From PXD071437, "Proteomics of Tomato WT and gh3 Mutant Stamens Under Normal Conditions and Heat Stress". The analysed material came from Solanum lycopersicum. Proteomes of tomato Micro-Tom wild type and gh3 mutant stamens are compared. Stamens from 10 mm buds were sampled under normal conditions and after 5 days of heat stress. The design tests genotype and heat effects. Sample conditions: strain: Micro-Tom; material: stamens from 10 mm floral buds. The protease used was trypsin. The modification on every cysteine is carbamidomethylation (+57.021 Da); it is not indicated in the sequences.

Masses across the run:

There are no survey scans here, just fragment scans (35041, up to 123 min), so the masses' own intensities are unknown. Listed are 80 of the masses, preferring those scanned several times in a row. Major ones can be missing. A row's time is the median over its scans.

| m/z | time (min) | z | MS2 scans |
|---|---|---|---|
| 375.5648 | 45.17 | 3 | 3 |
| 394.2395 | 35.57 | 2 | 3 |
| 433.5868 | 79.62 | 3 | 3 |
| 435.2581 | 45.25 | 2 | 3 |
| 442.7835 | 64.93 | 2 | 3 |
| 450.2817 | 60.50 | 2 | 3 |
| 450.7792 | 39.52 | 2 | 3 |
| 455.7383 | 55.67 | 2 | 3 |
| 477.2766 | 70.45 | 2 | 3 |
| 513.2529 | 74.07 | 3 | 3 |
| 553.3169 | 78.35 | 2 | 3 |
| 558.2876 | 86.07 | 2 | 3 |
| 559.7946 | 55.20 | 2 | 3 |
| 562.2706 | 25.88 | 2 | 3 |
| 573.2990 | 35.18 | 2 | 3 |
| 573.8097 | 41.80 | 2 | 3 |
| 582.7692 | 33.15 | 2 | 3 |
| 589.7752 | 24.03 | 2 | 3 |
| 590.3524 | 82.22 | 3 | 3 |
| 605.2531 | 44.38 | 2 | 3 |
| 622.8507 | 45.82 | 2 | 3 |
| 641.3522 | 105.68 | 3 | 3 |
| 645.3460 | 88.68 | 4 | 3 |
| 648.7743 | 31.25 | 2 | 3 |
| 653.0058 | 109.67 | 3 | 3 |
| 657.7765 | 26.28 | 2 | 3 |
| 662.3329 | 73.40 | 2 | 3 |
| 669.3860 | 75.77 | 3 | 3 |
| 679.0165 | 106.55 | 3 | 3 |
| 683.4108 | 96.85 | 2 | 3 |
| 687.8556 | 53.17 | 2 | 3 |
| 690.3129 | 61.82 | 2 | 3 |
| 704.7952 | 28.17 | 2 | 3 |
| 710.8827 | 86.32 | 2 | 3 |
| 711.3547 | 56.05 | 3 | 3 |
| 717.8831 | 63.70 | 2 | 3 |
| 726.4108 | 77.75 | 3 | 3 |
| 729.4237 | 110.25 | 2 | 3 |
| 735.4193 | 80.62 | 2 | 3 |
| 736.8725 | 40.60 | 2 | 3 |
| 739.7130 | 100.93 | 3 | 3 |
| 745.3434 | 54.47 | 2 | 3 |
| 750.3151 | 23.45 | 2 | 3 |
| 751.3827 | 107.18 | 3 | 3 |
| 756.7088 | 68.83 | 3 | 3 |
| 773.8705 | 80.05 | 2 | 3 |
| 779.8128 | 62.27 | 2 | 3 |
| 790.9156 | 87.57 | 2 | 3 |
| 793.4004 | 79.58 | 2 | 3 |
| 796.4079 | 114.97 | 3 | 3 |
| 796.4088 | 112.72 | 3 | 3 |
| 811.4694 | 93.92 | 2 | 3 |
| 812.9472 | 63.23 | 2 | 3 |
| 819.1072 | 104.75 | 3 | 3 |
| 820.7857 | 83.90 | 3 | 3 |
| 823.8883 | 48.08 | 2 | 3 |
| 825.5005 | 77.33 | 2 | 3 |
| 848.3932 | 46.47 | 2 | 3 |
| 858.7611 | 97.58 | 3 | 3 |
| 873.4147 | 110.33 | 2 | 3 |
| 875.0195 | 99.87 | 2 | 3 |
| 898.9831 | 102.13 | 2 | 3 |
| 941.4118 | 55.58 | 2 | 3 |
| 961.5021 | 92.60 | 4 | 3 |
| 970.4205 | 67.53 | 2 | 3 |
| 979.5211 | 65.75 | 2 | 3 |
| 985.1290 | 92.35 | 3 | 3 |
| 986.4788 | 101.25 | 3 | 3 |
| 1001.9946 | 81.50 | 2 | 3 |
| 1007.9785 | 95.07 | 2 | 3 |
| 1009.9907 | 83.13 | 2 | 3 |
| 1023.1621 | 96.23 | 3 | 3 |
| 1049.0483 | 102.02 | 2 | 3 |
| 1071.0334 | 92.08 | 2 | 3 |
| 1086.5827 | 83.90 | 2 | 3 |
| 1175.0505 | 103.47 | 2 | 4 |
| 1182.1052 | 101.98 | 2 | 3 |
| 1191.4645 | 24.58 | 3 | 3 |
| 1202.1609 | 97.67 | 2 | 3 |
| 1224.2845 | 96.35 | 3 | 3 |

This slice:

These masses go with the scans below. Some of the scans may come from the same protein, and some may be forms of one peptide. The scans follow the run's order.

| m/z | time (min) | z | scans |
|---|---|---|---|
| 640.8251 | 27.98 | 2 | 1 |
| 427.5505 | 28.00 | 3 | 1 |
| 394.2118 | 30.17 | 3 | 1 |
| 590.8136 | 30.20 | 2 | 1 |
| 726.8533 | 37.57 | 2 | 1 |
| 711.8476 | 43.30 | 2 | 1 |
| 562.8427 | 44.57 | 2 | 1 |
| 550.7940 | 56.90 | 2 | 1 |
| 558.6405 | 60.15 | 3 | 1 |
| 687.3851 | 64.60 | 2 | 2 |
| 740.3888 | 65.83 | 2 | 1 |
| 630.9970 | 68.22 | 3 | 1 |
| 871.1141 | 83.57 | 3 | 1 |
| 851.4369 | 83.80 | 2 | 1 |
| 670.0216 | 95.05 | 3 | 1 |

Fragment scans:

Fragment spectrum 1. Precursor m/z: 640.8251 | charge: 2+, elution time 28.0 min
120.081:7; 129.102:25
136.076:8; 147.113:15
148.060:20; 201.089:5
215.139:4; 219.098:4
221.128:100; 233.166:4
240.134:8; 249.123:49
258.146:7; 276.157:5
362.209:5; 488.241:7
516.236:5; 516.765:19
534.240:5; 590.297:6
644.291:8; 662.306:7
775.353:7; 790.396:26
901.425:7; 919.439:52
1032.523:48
Best hit: TFIEKQEEEK
ID confidence: 99%
Other possibilities: none in contention
Source protein: Uncharacterized protein (A0A3Q7FPE4)
Peak annotations:
221.128	a2
919.439	y7
249.123	b2
1032.523	y8
790.396	y6
129.102	y1-H2O
516.765	y8++
147.113	y1
644.291	y5-H2O
120.081	F immonium
258.146	y2-H2O
662.306	y5
901.425	y7-H2O
590.297	y9++
362.209	b3
516.236	y4-H2O
276.157	y2
534.240	y4

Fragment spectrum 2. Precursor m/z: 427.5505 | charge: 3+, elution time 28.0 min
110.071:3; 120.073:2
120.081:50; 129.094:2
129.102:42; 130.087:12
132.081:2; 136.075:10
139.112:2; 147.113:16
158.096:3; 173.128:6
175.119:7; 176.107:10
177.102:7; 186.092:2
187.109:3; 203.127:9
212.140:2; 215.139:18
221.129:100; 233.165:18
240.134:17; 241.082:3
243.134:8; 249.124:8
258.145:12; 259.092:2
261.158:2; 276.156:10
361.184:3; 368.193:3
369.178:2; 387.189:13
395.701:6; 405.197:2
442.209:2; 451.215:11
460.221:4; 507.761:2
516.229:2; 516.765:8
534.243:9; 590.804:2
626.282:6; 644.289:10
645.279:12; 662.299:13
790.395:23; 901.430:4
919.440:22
The same neutral mass as scan 1, in a different charge state and at about the same time. The peaks in common include that scan's b2, y1, y2, y4, y5, y6, y7 and y8++.
Best hit: TFIEKQEEEK
ID confidence: 99%
Other possibilities: none in contention
Source protein: Uncharacterized protein (A0A3Q7FPE4)
Peak annotations:
221.129	a2
120.081	F immonium
129.102	y1-H2O
790.395	y6
919.440	y7
233.165	int FI-CO
215.139	int IE-CO
147.113	y1
662.299	y5
387.189	y3-H2O
645.279	y5-NH3
258.145	y2-H2O
130.087	y1-NH3
451.215	y7-H2O++
276.156	y2
644.289	y5-H2O
534.243	y4
243.134	int IE
516.765	y8++
249.124	b2
395.701	y6++
901.430	y7-H2O
460.221	y7++
241.082	int EE-H2O
516.229	y4-H2O
405.197	y3
259.092	int EE
261.158	int FI
507.761	y8-H2O++

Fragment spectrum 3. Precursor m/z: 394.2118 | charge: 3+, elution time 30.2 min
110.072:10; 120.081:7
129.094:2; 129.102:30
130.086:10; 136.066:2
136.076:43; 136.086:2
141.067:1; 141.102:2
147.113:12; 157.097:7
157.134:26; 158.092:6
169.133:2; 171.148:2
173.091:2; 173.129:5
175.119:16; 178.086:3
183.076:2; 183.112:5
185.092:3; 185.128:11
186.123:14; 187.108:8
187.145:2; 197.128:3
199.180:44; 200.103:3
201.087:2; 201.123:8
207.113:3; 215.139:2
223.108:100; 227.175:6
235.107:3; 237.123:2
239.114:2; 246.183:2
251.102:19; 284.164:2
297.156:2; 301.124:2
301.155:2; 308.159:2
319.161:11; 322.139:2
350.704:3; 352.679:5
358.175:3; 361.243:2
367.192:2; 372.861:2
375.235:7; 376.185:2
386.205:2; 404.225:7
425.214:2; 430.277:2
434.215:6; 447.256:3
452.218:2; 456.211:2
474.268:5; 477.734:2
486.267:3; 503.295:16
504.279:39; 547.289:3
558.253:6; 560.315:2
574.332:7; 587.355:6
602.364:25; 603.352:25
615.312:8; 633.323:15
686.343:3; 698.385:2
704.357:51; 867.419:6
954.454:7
Best hit: LISYAEGKGDK
ID confidence: 99%
Other possibilities: none in contention
Source protein: PUA domain-containing protein (A0A3Q7ENE9)
Peak annotations:
704.357	y7
199.180	a2
136.076	Y immonium
504.279	y5
129.102	y1-H2O
633.323	y6
147.113	y1
319.161	y3
130.086	y1-NH3
615.312	y6-H2O
954.454	y9
227.175	b2
434.215	y8++
867.419	y8
352.679	y7++
486.267	y5-H2O
686.343	y7-H2O
447.256	y4
358.175	int GKGD
308.159	y6-H2O++
477.734	y9++
322.139	int SYA
386.205	int AEGK

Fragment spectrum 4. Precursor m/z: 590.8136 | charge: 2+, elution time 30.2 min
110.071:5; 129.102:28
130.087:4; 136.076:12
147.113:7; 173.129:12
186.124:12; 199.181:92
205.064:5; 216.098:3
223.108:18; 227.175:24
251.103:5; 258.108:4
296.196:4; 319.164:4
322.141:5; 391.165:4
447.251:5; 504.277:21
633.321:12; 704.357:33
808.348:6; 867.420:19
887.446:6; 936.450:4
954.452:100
Same neutral mass as scan 3, in a different charge state and at about the same time. Shared peaks include scan 3's y1, y3, y4, y5, y6, y7, y8 and y9.
Best hit: LISYAEGKGDK
ID confidence: 99%
Other possibilities: none in contention
Source protein: PUA domain-containing protein (A0A3Q7ENE9)
Peak annotations:
954.452	y9
199.181	a2
704.357	y7
129.102	y1-H2O
227.175	b2
504.277	y5
867.420	y8
223.108	int SY-CO
633.321	y6
136.076	Y immonium
186.124	int GK
147.113	y1
322.141	int SYA
251.103	int SY
447.251	y4
296.196	b3-H2O
936.450	y9-H2O
319.164	y3
258.108	int AEG
130.087	y1-NH3

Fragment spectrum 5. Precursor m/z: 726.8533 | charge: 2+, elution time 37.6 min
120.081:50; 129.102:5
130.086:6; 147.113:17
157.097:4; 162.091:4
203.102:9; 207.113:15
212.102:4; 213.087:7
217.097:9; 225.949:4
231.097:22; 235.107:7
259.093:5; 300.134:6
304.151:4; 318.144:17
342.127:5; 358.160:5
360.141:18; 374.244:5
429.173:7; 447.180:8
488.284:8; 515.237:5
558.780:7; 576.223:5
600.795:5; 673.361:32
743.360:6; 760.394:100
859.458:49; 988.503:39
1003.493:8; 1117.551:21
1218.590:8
Best hit: FSTEEVSGQNQVK
ID confidence: 99%
Other possibilities: none in contention
Source protein: PUA domain-containing protein (A0A3Q7ENE9)
Peak annotations:
760.394	y7
120.081	F immonium
859.458	y8
988.503	y9
673.361	y6
231.097	int TE
1117.551	y10
360.141	int TEE
318.144	b3-H2O
147.113	y1
207.113	a2
203.102	int TE-CO
217.097	b2-H2O
447.180	b4-H2O
488.284	y4
1218.590	y11
213.087	int TE-H2O
235.107	b2
130.086	y1-NH3
743.360	y7-NH3
129.102	y1-H2O
374.244	y3
600.795	y11-H2O++
342.127	int TEE-H2O
576.223	b5-H2O
259.093	int EE
358.160	int EEV

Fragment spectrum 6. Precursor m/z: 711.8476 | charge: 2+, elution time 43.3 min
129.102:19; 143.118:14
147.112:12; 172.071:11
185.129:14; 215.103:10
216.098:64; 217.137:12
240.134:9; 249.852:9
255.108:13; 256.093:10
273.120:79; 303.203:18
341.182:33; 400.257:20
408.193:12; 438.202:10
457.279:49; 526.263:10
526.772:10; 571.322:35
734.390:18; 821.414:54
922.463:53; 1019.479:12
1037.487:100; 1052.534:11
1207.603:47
Best hit: TNGLDTSYNGPGVK
ID confidence: 99%
Other possibilities: none in contention
Source protein: Acid beta-fructofuranosidase (TIV1, P29000)
Peak annotations:
1037.487	y10
273.120	b3
216.098	b2
821.414	y8
922.463	y9
457.279	y5
1207.603	y12
571.322	y6
400.257	y4
129.102	y1-H2O
734.390	y7
303.203	y3
255.108	b3-H2O
1019.479	y10-H2O
147.112	y1
172.071	int NG
256.093	b3-NH3

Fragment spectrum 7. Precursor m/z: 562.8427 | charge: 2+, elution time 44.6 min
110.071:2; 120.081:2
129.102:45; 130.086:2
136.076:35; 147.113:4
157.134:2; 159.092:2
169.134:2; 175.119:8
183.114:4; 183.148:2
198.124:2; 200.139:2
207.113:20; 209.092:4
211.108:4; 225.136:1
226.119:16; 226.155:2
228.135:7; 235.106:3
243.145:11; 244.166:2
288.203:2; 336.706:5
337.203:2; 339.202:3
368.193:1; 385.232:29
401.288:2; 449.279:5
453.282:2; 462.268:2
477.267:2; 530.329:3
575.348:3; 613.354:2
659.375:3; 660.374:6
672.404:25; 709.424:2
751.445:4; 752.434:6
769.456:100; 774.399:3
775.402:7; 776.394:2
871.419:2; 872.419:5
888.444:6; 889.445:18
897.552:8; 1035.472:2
Best hit: INKPPLSLSR
ID confidence: 99%
Other possibilities: none in contention
Source protein: PUA domain-containing protein (A0A3Q7ENE9)
Peak annotations:
769.456	y7
385.232	y7++
672.404	y6
243.145	int NK
175.119	y1
897.552	y8
228.135	b2
752.434	y7-NH3
449.279	y8++
336.706	y6++
751.445	y7-H2O
211.108	b2-NH3
575.348	y5
339.202	b3-NH3
200.139	a2
462.268	y4
226.155	int KP
453.282	b4
Likely interfering peptide: AYNDEEIIR, 2+, precursor 561.77. Ions: b2 235.106, y2 288.203, y3 401.288, y4 530.329, y5 659.375, y6 774.399, y7 888.444

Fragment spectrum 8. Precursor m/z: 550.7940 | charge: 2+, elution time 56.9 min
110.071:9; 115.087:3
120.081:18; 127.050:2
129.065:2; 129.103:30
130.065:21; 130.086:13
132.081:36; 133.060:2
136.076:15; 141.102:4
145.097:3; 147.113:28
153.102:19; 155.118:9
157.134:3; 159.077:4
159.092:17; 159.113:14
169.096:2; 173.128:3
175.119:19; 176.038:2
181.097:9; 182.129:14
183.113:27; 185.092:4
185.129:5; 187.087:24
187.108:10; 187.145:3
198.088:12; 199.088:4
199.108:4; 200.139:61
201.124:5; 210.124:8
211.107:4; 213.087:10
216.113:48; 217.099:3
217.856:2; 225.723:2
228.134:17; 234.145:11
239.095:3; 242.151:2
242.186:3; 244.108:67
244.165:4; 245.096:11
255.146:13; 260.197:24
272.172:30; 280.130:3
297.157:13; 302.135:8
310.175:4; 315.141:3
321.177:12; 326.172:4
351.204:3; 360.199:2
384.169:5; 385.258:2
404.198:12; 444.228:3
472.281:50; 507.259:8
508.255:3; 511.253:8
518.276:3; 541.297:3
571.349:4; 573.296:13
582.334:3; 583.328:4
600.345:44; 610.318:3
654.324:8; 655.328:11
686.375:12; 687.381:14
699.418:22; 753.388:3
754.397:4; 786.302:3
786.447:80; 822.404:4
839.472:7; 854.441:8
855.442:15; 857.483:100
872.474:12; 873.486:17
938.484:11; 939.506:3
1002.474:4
Best hit: GWASVQSIPR
ID confidence: 99%
Other possibilities: none in contention
Source protein: Acid beta-fructofuranosidase (TIV1, P29000)
Peak annotations:
857.483	y8
786.447	y7
244.108	b2
200.139	int VQ-CO
472.281	y4
216.113	a2
600.345	y5
272.172	y2
183.113	int SI-H2O
699.418	y6
175.119	y1
228.134	int VQ
159.092	W immonium
159.113	int SV-CO
255.146	y2-NH3
187.108	int SV
839.472	y8-H2O
384.169	b4-H2O
201.124	int SI
159.077	int AS
582.334	y5-H2O
173.128	int SI-CO
315.141	b3
385.258	y3
169.096	int SV-H2O

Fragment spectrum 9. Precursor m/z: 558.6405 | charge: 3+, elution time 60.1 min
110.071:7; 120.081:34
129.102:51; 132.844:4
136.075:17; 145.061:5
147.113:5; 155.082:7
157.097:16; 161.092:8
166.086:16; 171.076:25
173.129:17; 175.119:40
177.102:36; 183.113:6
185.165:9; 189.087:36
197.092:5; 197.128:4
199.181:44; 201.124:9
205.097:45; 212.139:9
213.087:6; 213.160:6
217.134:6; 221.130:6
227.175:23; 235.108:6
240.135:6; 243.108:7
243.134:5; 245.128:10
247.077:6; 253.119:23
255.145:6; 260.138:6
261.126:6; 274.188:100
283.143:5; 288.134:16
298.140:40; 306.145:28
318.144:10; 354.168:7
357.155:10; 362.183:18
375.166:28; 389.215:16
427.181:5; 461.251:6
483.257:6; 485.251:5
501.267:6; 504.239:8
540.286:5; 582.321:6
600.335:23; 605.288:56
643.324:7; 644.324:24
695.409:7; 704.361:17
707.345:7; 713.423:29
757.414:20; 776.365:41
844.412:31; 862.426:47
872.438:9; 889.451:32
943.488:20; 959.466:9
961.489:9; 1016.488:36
Best hit: GDKTVVLVGTVTDDVR
ID confidence: 99%
Other possibilities: none in contention
Source protein: PUA domain-containing protein (A0A3Q7ENE9)
Peak annotations:
274.188	y2
605.288	y5
862.426	y8
175.119	y1
844.412	y8-H2O
713.423	b7
600.335	b6
943.488	y9-H2O
704.361	y6
389.215	y3
961.489	y9
504.239	y4
695.409	b7-H2O
501.267	b5
582.321	b6-H2O
483.257	b5-H2O
145.061	a2
283.143	b3-H2O

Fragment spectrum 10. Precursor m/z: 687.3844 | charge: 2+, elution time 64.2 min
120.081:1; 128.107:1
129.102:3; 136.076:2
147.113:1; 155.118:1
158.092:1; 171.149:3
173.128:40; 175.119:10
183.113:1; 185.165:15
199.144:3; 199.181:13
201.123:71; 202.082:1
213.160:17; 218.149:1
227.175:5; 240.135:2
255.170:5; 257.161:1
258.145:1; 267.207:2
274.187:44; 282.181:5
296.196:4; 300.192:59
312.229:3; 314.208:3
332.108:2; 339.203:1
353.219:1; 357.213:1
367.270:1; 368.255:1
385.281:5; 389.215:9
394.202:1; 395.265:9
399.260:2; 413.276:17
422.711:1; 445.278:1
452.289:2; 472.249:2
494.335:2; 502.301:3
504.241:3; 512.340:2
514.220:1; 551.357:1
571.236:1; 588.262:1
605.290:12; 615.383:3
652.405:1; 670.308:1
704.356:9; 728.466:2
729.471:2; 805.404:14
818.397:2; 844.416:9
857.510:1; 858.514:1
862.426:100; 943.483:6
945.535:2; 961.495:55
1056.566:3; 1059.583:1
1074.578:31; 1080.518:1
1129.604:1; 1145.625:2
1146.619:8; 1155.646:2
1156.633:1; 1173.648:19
Relative to scan 9, this peptide measures about 300.15 Da lighter. Recurring here: scan 9's y1, y2, y3, y4, y5, y6, y8 and y9. Shifted by that mass: scan 9's b5 to 201.123 (b2 here), b6 to 300.192 (b3 here), b7 to 413.276 (b4 here).
Best hit: TVVLVGTVTDDVR
ID confidence: 99%
Other possibilities: none in contention
Source protein: PUA domain-containing protein (A0A3Q7ENE9)
Peak annotations:
862.426	y8
201.123	b2
300.192	b3
961.495	y9
274.187	y2
173.128	a2
1074.578	y10
1173.648	y11
213.160	int VL
413.276	b4
185.165	int VL-CO
805.404	y7
605.290	y5
175.119	y1
389.215	y3
395.265	b4-H2O
704.356	y6
844.416	y8-H2O
943.483	y9-H2O
282.181	b3-H2O
385.281	a4
312.229	int VVL
1056.566	y10-H2O
171.149	int VV-CO
504.241	y4
199.144	int VV
240.135	int VGT-H2O
494.335	b5-H2O
1155.646	y11-H2O
512.340	b5
332.108	int TDD
472.249	y9-H2O++
588.262	y5-NH3
183.113	b2-H2O
394.202	y7-H2O++
257.161	y2-NH3
258.145	int VGT
357.213	int VGTV
158.092	y1-NH3
652.405	b7-H2O
551.357	b6-H2O
422.711	y8-H2O++
Likely interfering peptide: IISNSEIIGNIAK, 2+, precursor 686.40. Ions: y1 147.113, y2 218.149, b2 227.175, b3 314.208, y4 445.278, y5 502.301, y6 615.383, y7 728.466, y8 857.510

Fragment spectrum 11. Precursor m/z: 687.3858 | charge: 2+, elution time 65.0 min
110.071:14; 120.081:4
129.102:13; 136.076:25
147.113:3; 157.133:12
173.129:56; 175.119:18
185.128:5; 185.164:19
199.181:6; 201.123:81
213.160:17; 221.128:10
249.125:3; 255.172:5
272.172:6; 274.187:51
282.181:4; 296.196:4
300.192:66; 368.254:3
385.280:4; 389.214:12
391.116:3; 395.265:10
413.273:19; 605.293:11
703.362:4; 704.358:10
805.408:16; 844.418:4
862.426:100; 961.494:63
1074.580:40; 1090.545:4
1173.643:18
Same precursor as scan 10. Shared peaks include scan 10's y3, y5, y6, y7, y8, y9, y10 and y11.
Best hit: TVVLVGTVTDDVR
ID confidence: 99%
Other possibilities: none in contention
Source protein: PUA domain-containing protein (A0A3Q7ENE9)
Peak annotations:
862.426	y8
201.123	b2
300.192	b3
961.494	y9
173.129	a2
274.187	y2
1074.580	y10
413.273	b4
185.164	int VL-CO
1173.643	y11
175.119	y1
213.160	int VL
805.408	y7
389.214	y3
605.293	y5
395.265	b4-H2O
704.358	y6
385.280	a4
844.418	y8-H2O
282.181	b3-H2O

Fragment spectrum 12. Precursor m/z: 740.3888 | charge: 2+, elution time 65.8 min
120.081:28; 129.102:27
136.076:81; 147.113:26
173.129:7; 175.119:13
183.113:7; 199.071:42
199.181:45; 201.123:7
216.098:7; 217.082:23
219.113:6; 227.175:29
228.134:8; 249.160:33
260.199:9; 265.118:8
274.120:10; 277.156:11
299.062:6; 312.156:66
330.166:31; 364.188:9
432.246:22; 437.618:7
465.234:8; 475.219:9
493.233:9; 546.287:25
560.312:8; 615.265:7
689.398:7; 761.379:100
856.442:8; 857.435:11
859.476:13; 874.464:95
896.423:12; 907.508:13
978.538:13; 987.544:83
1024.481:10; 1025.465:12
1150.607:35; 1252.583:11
Best hit: ESLYIISQNGDLK
ID confidence: 99%
Other possibilities: none in contention
Source protein: Small ribosomal subunit protein uS15c (A0A3Q7IEB5)
Peak annotations:
761.379	y7
874.464	y8
987.544	y9
136.076	Y immonium
312.156	b3-H2O
199.181	int II-CO
199.071	b2-H2O
1150.607	y10
249.160	int LY-CO
330.166	b3
227.175	int II
129.102	y1-H2O
147.113	y1
546.287	y5
217.082	b2
432.246	y4
277.156	int LY
857.435	y8-NH3
475.219	b4-H2O
260.199	y2
364.188	int SLY
493.233	b4
465.234	a4
856.442	y8-H2O
173.129	int SL-CO
201.123	int SL
216.098	int SQ
183.113	int SL-H2O

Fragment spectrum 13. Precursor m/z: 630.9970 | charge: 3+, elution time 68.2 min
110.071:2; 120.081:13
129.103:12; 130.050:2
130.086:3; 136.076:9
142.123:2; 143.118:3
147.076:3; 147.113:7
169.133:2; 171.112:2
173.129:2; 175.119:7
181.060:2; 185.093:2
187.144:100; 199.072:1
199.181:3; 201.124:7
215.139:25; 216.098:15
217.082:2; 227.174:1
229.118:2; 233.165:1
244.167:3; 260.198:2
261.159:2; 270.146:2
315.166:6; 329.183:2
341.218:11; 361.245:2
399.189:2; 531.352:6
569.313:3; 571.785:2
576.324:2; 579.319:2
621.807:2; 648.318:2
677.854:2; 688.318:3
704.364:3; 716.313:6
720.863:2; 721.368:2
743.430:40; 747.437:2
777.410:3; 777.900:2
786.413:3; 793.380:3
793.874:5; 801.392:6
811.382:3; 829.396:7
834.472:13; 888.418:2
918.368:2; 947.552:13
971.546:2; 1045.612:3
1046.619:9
Best hit: no reliable match

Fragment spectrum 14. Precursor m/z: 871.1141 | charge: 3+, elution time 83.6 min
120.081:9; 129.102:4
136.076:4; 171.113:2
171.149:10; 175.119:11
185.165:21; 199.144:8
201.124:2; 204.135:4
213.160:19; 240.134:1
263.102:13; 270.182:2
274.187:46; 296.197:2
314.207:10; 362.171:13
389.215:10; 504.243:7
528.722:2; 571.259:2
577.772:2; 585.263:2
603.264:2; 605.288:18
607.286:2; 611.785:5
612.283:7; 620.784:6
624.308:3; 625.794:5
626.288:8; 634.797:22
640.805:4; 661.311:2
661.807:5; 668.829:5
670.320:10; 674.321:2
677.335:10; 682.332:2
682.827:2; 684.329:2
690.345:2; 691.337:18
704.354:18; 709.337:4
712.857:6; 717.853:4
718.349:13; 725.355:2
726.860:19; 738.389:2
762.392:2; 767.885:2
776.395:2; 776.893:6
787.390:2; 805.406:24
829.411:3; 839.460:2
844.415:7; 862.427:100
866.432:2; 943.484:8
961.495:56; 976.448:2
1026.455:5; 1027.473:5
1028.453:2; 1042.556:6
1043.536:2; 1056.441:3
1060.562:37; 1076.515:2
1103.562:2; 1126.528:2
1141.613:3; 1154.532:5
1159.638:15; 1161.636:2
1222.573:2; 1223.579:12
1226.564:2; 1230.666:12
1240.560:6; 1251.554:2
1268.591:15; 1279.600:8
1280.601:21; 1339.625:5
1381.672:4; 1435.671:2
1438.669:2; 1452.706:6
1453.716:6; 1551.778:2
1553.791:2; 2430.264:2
Best hit: LVTYM(ox)TGKEDNIAVVVGTVTDDVR
ID confidence: 99%
Other possibilities: none in contention
Source protein: a variant or close relative of PUA domain-containing protein (A0A3Q7ENE9)
Peak annotations:
862.427	y8
961.495	y9
274.187	y2
1060.562	y10
805.406	y7
634.797	b11++
185.165	a2
213.160	b2
726.860	b13++
691.337	b12++
605.288	y5
704.354	y6
1159.638	y11
1268.591	b11
718.349	b13-NH3++
1230.666	y12
175.119	y1
314.207	b3
389.215	y3
171.149	int VV-CO
199.144	int VV
626.288	b11-NH3++
943.484	y9-H2O
844.415	y8-H2O
504.243	y4
1042.556	y10-H2O
1453.716	b13 isotope
1452.706	b13
1154.532	b10
625.794	b11-H2O++
1381.672	b12
717.853	b13-H2O++
136.076	Y immonium
624.308	b5
1141.613	y11-H2O
171.113	int AV
201.124	int VT
270.182	int AVV
682.827	b12-NH3++
682.332	b12-H2O++
776.395	b14++
1043.536	y10-NH3
1251.554	b11-NH3
1551.778	b14
767.885	b14-NH3++
296.197	b3-H2O
787.390	y7-H2O
1103.562	b21-NH3++
1435.671	b13-NH3
577.772	b10++
725.355	b6

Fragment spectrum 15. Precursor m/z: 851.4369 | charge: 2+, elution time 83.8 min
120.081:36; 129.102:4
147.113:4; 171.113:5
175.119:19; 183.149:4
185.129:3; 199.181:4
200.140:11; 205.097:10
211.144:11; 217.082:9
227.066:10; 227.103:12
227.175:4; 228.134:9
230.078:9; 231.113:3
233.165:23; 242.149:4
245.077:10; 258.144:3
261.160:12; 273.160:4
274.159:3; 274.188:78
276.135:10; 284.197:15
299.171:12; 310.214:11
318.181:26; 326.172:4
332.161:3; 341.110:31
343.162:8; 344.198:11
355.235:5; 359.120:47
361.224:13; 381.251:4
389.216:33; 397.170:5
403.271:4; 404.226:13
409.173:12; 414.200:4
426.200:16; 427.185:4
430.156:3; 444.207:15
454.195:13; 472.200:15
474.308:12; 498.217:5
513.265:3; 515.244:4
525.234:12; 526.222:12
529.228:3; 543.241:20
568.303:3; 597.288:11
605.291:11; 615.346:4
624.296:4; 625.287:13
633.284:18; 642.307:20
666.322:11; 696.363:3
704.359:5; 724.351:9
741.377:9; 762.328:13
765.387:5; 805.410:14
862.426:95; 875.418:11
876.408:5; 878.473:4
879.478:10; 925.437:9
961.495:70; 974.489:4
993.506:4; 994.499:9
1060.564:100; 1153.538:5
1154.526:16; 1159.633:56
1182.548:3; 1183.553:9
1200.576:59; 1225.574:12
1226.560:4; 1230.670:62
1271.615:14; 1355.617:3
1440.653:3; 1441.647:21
Against scan 14, the neutral mass is about 909.46 Da lighter. The peaks in common include scan 14's y5, y6, y7, y8, y9, y10, y11 and y12. Shifted by that mass: that scan's b10 to 245.077 (b2 here), b11 to 359.120 (b3 here), b12 to 472.200 (b4 here), b13 to 543.241 (b5 here), b14 to 642.307 (b6 here).
Best hit: EDNIAVVVGTVTDDVR
ID confidence: 99%
Other possibilities: none in contention
Source protein: a variant or close relative of PUA domain-containing protein (A0A3Q7ENE9)
Peak annotations:
1060.564	y10
862.426	y8
274.188	y2
961.495	y9
1230.670	y12
1159.633	y11
359.120	b3
389.216	y3
341.110	b3-H2O
543.241	b5
642.307	b6
175.119	y1
444.207	a4
284.197	int IAV
472.200	b4
805.410	y7
454.195	b4-H2O
625.287	b6-NH3
525.234	b5-H2O
299.171	int NIA
605.291	y5
200.140	int NI-CO
227.066	b2-H2O
245.077	b2
217.082	a2
228.134	int NI
741.377	b7
724.351	b7-NH3
230.078	int DN
343.162	int DNI
355.235	int VVVG
704.359	y6
171.113	int AV
624.296	b6-H2O
414.200	int DNIA
515.244	a5
185.129	int IA
258.144	int VGT

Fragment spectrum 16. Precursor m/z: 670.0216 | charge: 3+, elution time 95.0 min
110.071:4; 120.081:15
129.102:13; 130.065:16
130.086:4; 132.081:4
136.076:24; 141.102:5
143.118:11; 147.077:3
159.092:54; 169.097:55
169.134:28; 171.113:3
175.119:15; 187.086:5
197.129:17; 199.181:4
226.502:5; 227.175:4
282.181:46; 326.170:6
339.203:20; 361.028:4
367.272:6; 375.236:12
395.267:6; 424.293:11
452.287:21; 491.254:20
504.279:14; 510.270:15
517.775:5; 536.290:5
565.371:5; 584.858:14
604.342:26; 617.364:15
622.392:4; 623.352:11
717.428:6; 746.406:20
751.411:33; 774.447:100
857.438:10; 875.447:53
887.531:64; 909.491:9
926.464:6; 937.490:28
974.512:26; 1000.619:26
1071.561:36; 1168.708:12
Best hit: TGTHLLQWPVEEIESLR
ID confidence: 99%
Other possibilities: none in contention
Source protein: Acid beta-fructofuranosidase (TIV1, P29000)
Peak annotations:
159.092	W immonium
875.447	y7
1071.561	y9
751.411	b7
937.490	b8
974.512	y8
746.406	y6
510.270	b5
617.364	y5
175.119	y1
504.279	y4
375.236	y3
623.352	b6
857.438	y7-H2O
909.491	a8
326.170	int PVE
517.775	b9++
536.290	y9++
110.071	H immonium

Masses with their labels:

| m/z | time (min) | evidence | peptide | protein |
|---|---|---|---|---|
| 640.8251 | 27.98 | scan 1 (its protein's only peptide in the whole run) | TFIEKQEEEK | Uncharacterized protein (A0A3Q7FPE4) (rests on one peptide) |
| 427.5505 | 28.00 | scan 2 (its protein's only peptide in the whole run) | TFIEKQEEEK | Uncharacterized protein (A0A3Q7FPE4) (rests on one peptide) |
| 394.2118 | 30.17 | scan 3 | LISYAEGKGDK | PUA domain-containing protein (A0A3Q7ENE9) |
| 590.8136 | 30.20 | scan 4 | LISYAEGKGDK | PUA domain-containing protein (A0A3Q7ENE9) |
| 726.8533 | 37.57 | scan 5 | FSTEEVSGQNQVK | PUA domain-containing protein (A0A3Q7ENE9) |
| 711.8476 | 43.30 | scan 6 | TNGLDTSYNGPGVK | TIV1 |
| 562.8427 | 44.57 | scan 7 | INKPPLSLSR | PUA domain-containing protein (A0A3Q7ENE9) |
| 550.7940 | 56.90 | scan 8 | GWASVQSIPR | TIV1 |
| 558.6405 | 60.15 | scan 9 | GDKTVVLVGTVTDDVR | PUA domain-containing protein (A0A3Q7ENE9) |
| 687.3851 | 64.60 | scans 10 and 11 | TVVLVGTVTDDVR | PUA domain-containing protein (A0A3Q7ENE9) |
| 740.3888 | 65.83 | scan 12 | ESLYIISQNGDLK | Small ribosomal subunit protein uS15c (A0A3Q7IEB5) |
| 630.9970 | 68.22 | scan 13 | unassigned | - |
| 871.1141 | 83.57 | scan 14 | LVTYM(ox)TGKEDNIAVVVGTVTDDVR | a variant or close relative of PUA domain-containing protein (A0A3Q7ENE9) |
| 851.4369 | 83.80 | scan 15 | EDNIAVVVGTVTDDVR | a variant or close relative of PUA domain-containing protein (A0A3Q7ENE9) |
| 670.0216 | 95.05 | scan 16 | TGTHLLQWPVEEIESLR | TIV1 |

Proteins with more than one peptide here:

- Scans 3, 4, 5, 7, 9, 10, 11, 14 and 15: 7 peptides of PUA domain-containing protein (A0A3Q7ENE9) or of its close relatives.
- Scans 6, 8 and 16: 3 peptides of Acid beta-fructofuranosidase (TIV1, P29000). These scans cover residues 309-322, 402-411 and 419-435 of its 636 residues.